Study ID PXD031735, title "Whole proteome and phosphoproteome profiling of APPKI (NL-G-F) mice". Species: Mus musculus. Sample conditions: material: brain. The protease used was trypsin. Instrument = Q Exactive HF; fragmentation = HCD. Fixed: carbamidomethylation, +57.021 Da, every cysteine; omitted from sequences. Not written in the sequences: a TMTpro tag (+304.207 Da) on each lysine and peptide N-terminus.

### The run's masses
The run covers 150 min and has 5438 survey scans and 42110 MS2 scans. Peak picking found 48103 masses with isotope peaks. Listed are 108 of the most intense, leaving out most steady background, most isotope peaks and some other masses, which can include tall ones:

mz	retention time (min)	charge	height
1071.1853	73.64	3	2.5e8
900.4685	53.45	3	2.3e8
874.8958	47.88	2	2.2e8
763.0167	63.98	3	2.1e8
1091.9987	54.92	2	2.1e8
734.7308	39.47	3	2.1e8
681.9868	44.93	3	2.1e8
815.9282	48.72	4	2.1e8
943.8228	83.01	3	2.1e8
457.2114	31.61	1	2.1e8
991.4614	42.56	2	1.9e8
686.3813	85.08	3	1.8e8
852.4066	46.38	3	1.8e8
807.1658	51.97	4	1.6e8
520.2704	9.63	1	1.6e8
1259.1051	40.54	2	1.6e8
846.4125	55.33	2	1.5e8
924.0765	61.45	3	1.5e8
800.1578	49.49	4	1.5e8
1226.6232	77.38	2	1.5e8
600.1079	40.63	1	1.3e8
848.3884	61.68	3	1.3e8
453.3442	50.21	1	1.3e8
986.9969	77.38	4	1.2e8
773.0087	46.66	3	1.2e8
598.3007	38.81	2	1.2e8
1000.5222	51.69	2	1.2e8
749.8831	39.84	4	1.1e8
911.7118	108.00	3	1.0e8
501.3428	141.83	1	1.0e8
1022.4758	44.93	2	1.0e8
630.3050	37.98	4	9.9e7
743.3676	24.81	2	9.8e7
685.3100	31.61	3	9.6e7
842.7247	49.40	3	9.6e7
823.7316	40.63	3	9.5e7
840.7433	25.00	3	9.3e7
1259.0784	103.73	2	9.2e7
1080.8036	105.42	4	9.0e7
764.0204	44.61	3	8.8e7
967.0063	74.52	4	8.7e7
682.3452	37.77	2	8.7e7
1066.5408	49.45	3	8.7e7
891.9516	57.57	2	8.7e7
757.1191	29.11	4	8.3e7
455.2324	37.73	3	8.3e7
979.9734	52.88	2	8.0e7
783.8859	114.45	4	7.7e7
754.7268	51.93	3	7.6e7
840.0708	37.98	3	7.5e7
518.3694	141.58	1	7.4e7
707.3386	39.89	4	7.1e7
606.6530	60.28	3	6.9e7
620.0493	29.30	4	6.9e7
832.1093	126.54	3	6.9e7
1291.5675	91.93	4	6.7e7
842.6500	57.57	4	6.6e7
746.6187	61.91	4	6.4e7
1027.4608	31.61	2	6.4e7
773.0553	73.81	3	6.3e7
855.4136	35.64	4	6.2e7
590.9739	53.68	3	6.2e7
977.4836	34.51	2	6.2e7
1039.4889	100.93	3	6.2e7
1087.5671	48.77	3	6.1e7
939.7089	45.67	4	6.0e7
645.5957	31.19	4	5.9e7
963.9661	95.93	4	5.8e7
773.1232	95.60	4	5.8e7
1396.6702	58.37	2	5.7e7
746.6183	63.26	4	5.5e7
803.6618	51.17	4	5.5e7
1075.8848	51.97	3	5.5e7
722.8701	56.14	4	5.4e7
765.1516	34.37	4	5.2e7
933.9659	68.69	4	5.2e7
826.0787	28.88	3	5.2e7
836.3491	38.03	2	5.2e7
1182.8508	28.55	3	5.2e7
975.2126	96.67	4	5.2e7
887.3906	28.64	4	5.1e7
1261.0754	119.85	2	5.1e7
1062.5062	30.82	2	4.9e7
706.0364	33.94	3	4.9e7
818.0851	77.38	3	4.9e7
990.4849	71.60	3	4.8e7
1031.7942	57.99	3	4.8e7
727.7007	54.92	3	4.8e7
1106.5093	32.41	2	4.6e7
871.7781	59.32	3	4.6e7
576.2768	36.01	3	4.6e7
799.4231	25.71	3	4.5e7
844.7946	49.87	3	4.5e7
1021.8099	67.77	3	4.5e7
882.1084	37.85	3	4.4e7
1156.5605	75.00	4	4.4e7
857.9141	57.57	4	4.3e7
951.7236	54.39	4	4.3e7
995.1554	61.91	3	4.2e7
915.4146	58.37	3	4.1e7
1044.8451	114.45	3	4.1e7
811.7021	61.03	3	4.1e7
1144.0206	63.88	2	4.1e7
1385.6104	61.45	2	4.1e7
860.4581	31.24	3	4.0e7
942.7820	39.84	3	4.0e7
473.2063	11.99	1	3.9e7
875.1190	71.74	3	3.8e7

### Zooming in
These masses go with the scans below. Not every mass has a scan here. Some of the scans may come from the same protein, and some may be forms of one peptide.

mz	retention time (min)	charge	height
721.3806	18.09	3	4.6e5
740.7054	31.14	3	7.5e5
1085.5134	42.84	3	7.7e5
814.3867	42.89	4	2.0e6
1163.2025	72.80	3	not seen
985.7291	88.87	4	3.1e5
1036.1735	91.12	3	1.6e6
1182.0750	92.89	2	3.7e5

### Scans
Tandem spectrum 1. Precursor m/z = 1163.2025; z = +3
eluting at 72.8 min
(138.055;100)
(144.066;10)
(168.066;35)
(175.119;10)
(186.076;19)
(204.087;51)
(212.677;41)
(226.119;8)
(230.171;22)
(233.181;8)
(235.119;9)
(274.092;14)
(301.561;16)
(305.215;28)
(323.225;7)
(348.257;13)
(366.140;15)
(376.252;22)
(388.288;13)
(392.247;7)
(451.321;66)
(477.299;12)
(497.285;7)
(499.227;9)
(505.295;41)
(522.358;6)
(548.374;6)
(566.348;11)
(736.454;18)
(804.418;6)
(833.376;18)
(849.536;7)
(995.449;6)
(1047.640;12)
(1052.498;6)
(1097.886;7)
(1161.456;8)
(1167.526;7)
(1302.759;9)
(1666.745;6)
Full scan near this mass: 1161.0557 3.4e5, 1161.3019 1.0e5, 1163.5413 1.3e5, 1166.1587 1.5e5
Ions assigned: y1 +K at 451.32 | y2 +D at 566.35 | y4 +GL at 736.45 | y5 +I at 849.54 | y7 +PT at 1047.64 | y10 +PAS at 1302.76 | b1 +A at 376.25 | b2 +E at 505.30 | b7-H3PO4 at 1052.50 | b8-H3PO4 at 1167.53 | a1 at 348.26 | a2 at 477.30 | cleaved tag at 305.22
Sequences that fit:
#1 AEPHS(+79.97)EDDSRDAS(+79.97)PPEPASPTIGLDK isolated at M+1 (prob. 0.65)
#2 AEPHS(+79.97)EDDS(+79.97)RDASPPEPASPTIGLDK isolated at M+1 (prob. 0.20)
Too few site-determining ions to place the modification firmly.
Protein: Sterile alpha motif domain-containing protein 14 (Samd14, Q8K070)

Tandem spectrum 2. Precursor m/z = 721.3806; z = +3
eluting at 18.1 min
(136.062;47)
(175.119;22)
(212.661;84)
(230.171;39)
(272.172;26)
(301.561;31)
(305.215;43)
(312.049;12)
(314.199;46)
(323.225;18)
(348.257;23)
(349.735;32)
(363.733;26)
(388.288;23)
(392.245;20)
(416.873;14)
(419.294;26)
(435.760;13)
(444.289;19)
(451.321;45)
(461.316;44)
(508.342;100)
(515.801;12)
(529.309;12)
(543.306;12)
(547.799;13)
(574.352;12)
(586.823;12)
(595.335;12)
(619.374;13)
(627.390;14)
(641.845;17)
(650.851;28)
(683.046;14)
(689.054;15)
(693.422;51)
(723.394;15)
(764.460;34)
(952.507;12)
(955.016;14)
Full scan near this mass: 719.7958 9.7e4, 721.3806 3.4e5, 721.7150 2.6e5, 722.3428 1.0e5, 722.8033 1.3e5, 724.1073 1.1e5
Ions assigned: y1 +K at 451.32 | y2 +G at 508.34 | y4 +GQ at 693.42 | y5 +A at 764.46 | b1 +R at 461.32 | y3-NH3 at 619.37 | b3-H3PO4 at 627.39 | b3-H3PO4^2+ at 314.20 | b4-H3PO4^2+ at 363.73 | b5-H3PO4^2+ at 392.25 | b6-H3PO4^2+ at 435.76 | b8-H3PO4^2+ at 543.31 | b9-H3PO4^2+ at 586.82 | b10-H3PO4^2+ at 650.85 | cleaved tag at 305.22
Sequences that fit:
#1 RPS(+79.97)VGSQSSQAGQGK (prob. 0.99)
Protein: Histone lysine demethylase PHF8 (Phf8, Q80TJ7)

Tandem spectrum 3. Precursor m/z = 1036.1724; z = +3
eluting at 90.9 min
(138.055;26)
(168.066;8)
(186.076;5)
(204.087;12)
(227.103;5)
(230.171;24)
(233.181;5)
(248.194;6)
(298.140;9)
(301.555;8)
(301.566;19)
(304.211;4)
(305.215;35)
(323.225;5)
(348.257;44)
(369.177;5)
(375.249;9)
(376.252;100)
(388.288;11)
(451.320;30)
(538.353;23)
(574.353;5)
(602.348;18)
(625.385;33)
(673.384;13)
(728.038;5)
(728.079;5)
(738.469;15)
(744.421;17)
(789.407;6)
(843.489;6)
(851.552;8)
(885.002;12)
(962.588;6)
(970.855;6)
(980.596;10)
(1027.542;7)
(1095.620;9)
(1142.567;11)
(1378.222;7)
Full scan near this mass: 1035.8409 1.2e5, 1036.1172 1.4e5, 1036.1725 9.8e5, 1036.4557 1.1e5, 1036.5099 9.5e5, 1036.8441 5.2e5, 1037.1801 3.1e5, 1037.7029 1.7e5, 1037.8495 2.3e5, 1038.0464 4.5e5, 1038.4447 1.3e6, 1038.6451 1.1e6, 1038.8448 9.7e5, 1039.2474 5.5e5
Ions assigned: y1 +K at 451.32 | y2 +S at 538.35 | y3 +S at 625.39 | y4 +L at 738.47 | y5 +L at 851.55 | y6 +E at 980.60 | y7 +D at 1095.62 | b1 +A at 376.25 | b3 +PE at 602.35 | b4 +A at 673.38 | b5 +A at 744.42 | b6 +V at 843.49 | y6-H2O at 962.59 | y11-H3PO4^2+ at 885.00 | b8-H3PO4 at 1027.54 | b9-H3PO4 at 1142.57 | a1 at 348.26 | a3 at 574.35 | internal PE at 227.10 | internal PEA at 298.14 | internal PEAA at 369.18 | cleaved tag at 305.22
Sequences that fit:
#1 APEAAVS(+79.97)DDGKS(+79.97)DDELLSSK (prob. 0.99)
Protein: Neuron navigator 1 (Nav1, Q8CH77)

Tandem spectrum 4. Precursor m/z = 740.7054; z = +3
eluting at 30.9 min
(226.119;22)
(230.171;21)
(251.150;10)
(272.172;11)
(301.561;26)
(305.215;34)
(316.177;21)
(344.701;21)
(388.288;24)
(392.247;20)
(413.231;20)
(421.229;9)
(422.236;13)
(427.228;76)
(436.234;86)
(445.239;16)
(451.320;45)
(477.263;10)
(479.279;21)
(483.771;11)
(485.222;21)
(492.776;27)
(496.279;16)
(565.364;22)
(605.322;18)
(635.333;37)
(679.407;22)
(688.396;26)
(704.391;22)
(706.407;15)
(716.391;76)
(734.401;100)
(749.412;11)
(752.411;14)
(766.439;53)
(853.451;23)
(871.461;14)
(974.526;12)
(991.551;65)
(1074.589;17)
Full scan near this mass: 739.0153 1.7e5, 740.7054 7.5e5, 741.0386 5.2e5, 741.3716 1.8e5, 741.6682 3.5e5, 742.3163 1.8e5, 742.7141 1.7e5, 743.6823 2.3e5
Ions assigned: y1 +K at 451.32 | y2 +N at 565.36 | y3 +N at 679.41 | y4 +S at 766.44 | y6 +PQ at 991.55 | y6^2+ at 496.28 | b1 +S at 392.25 | b2 +S at 479.28 | b6^2+ at 485.22 | y4-NH3 at 749.41 | y6-NH3 at 974.53 | y7-CH4SO at 1074.59 | b4-H3PO4 at 635.33 | b5-H3PO4 at 734.40 | b6-H3PO4 at 871.46 | b6-H3PO4^2+ at 436.23 | b7-H3PO4^2+ at 492.78 | internal PQ at 226.12 | internal HL at 251.15 | cleaved tag at 305.22
Sequences that fit:
#1 SSSS(+79.97)VHLM(+15.99)PQSNNK (prob. 0.65)
#2 SSS(+79.97)SVHLM(+15.99)PQSNNK (prob. 0.30)
Too few site-determining ions to place the modification firmly.
Protein: Calcium/calmodulin-dependent protein kinase type II subunit gamma (Camk2g, Q923T9)

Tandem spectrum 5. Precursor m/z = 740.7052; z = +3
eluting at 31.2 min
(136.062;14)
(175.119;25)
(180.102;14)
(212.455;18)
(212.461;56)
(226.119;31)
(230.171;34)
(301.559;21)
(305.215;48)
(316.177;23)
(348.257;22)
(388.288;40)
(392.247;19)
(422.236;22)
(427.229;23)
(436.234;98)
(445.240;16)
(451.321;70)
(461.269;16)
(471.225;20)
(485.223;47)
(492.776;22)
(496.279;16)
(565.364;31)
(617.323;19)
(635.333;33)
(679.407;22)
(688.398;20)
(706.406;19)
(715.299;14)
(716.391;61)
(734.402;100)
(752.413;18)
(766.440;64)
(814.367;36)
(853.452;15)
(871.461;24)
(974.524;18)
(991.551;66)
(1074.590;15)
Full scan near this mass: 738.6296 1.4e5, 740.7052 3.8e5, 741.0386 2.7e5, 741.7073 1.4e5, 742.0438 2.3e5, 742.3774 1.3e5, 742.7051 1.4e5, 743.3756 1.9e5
Ions assigned: y1 +K at 451.32 | y2 +N at 565.36 | y3 +N at 679.41 | y4 +S at 766.44 | y6 +PQ at 991.55 | y6^2+ at 496.28 | b1 +S at 392.25 | b6^2+ at 485.22 | y6-NH3 at 974.52 | y7-CH4SO at 1074.59 | b2-H3PO4 at 461.27 | b4-H3PO4 at 635.33 | b4-H2O at 715.30 | b5-H3PO4 at 734.40 | b5-H2O at 814.37 | b6-H3PO4 at 871.46 | b6-H3PO4^2+ at 436.23 | b7-H3PO4^2+ at 492.78 | internal PQ at 226.12 | cleaved tag at 305.22
Sequences that fit:
#1 SS(+79.97)SSVHLM(+15.99)PQSNNK (prob. 0.70)
#2 SSS(+79.97)SVHLM(+15.99)PQSNNK (prob. 0.20)
#3 S(+79.97)SSSVHLM(+15.99)PQSNNK (prob. 0.05)
Too few site-determining ions to place the modification firmly.
Protein: Calcium/calmodulin-dependent protein kinase type II subunit gamma (Camk2g, Q923T9)

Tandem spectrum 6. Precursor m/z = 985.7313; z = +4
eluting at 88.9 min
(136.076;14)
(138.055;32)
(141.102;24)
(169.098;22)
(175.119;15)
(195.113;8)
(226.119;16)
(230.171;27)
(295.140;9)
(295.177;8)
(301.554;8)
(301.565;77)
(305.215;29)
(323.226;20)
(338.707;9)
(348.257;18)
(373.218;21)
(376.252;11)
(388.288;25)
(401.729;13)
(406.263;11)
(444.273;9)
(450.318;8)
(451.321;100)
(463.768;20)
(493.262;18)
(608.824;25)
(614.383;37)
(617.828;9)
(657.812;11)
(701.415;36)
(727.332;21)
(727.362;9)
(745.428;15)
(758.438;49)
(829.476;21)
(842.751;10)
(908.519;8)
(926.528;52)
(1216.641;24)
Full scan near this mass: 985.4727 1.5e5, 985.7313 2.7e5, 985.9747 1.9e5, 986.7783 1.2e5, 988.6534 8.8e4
Ions assigned: y1 +K at 451.32 | y2 +Y at 614.38 | y3 +S at 701.42 | y4 +G at 758.44 | y5 +A at 829.48 | y6 +P at 926.53 | y6^2+ at 463.77 | b1 +T at 406.26 | b3^2+ +RN at 338.71 | b8^2+ at 657.81 | y6-H2O at 908.52 | b4-H3PO4 at 745.43 | b4-H3PO4^2+ at 373.22 | b5-H3PO4^2+ at 401.73 | b8-H3PO4 at 1216.64 | b8-H3PO4^2+ at 608.82 | internal PA-CO at 141.10 | internal PA at 169.10 | internal PAG at 226.12 | imm. Y at 136.08 | cleaved tag at 305.22
Sequences that fit:
#1 TRNS(+79.97)GIWDSPELDRNPAEEASSSEPAGSYK isolated at M+1 (prob. 0.85)
Protein: Rho guanine nucleotide exchange factor 11 (Arhgef11, Q68FM7)

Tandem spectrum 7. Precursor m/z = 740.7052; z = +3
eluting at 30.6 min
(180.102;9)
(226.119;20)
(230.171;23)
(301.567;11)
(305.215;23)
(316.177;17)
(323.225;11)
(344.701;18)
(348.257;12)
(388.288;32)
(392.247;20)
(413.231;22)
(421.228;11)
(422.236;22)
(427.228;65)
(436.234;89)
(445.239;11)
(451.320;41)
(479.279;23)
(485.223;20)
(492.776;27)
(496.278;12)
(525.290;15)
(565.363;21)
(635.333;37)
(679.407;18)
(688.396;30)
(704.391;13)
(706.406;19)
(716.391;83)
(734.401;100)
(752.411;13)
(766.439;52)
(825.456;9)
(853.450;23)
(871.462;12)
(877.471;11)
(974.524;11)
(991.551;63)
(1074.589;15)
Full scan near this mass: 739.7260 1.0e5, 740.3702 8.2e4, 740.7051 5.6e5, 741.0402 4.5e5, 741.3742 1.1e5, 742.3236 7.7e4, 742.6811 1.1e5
Ions assigned: y1 +K at 451.32 | y2 +N at 565.36 | y3 +N at 679.41 | y4 +S at 766.44 | y6 +PQ at 991.55 | y6^2+ at 496.28 | b1 +S at 392.25 | b2 +S at 479.28 | b6^2+ at 485.22 | y5-NH3 at 877.47 | y6-NH3 at 974.52 | y7-CH4SO at 1074.59 | b4-H3PO4 at 635.33 | b5-H3PO4 at 734.40 | b6-H3PO4 at 871.46 | b6-H3PO4^2+ at 436.23 | b7-H3PO4^2+ at 492.78 | internal PQ at 226.12 | cleaved tag at 305.22
Sequences that fit:
#1 SSSS(+79.97)VHLM(+15.99)PQSNNK (prob. 0.55)
#2 SSS(+79.97)SVHLM(+15.99)PQSNNK (prob. 0.40)
Too few site-determining ions to place the modification firmly.
Protein: Calcium/calmodulin-dependent protein kinase type II subunit gamma (Camk2g, Q923T9)

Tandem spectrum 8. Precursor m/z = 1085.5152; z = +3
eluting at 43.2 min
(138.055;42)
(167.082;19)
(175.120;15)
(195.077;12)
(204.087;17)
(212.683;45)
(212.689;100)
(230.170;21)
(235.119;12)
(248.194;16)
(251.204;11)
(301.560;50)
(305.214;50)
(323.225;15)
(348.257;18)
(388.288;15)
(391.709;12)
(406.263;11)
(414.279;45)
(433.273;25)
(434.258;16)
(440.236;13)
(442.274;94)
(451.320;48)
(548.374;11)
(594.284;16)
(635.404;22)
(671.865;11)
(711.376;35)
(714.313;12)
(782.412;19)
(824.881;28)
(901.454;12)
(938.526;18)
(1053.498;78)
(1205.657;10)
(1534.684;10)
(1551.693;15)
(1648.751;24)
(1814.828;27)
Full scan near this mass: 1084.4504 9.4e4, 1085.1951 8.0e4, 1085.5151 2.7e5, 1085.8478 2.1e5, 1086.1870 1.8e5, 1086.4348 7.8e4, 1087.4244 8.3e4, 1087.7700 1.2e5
Ions assigned: y1 +R at 175.12 | y6 at 594.28 | y10 at 1053.50 | y15 at 1551.69 | y16 +P at 1648.75 | y16^2+ at 824.88 | b1 +H at 442.27 | b4 +PGD at 711.38 | b5 +A at 782.41 | b5^2+ at 391.71 | b6^2+ +P at 440.24 | b9 +VLN at 1205.66 | b10^2+ +H at 671.87 | y15-NH3 at 1534.68 | y18-H3PO4 at 1814.83 | a1 at 414.28 | internal HP at 235.12 | cleaved tag at 305.21
Sequences that fit:
#1 HPGDAPVLNHPS(+79.97)PPGSQEPAYQGSTSSR (prob. 0.90)
Protein: Rho guanine nucleotide exchange factor 11 (Arhgef11, Q68FM7)

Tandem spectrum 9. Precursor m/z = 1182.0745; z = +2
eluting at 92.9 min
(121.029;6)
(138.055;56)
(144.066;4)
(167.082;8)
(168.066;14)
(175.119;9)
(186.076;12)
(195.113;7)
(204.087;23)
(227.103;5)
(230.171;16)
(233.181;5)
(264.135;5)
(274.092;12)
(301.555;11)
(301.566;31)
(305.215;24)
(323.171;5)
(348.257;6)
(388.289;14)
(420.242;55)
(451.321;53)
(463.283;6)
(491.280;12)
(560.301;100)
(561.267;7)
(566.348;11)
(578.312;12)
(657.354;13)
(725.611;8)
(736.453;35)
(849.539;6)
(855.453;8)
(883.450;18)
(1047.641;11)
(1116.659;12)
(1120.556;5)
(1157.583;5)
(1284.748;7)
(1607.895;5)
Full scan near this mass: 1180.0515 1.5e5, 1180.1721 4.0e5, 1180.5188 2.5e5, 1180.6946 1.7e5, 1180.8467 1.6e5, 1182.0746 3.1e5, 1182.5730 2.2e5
Ions assigned: y1 +K at 451.32 | y2 +D at 566.35 | y4 +GL at 736.45 | y5 +I at 849.54 | y7 +PT at 1047.64 | b1 +D at 420.24 | b2 +A at 491.28 | y8-H3PO4 at 1116.66 | y10-H3PO4 at 1284.75 | y13-H3PO4 at 1607.90 | b3-H3PO4 at 560.30 | b4-H3PO4 at 657.35 | b6-H3PO4 at 883.45 | a2 at 463.28 | internal PP at 195.11 | internal PE at 227.10 | cleaved tag at 305.22
Sequences that fit:
#1 DAS(+79.97)PPEPAS(+79.97)PTIGLDK (prob. 0.98)
Protein: Sterile alpha motif domain-containing protein 14 (Samd14, Q8K070)

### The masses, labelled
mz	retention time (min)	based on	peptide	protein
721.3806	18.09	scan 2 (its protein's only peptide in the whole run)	RPS(+79.97)VGSQSSQAGQGK	Phf8 (rests on one peptide)
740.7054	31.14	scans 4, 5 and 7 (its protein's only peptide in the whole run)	SS(+79.97)SSVHLM(+15.99)PQSNNK (site uncertain)	Camk2g (rests on one peptide)
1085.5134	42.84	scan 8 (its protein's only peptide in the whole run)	HPGDAPVLNHPS(+79.97)PPGSQEPAYQGSTSSR	Arhgef11 (rests on one peptide)
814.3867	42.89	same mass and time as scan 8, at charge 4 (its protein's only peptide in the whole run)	HPGDAPVLNHPS(+79.97)PPGSQEPAYQGSTSSR	Arhgef11 (rests on one peptide)
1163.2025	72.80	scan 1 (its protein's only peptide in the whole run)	AEPHS(+79.97)EDDSRDAS(+79.97)PPEPASPTIGLDK isolated at M+1 (site uncertain)	Samd14 (rests on one peptide)
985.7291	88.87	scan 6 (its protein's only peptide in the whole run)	TRNS(+79.97)GIWDSPELDRNPAEEASSSEPAGSYK isolated at M+1	Arhgef11 (rests on one peptide)
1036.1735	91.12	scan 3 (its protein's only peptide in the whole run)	APEAAVS(+79.97)DDGKS(+79.97)DDELLSSK	Nav1 (rests on one peptide)
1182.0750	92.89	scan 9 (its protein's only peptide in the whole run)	DAS(+79.97)PPEPAS(+79.97)PTIGLDK	Samd14 (rests on one peptide)

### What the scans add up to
- Scans 1 and 9: 2 peptides of Sterile alpha motif domain-containing protein 14 (Samd14, Q8K070). These scans cover residues 161-186 of its 417 residues.
- Scans 6 and 8: 2 peptides of Rho guanine nucleotide exchange factor 11 (Arhgef11, Q68FM7). These scans cover residues 1114-1141 and 1318-1347 of its 1552 residues.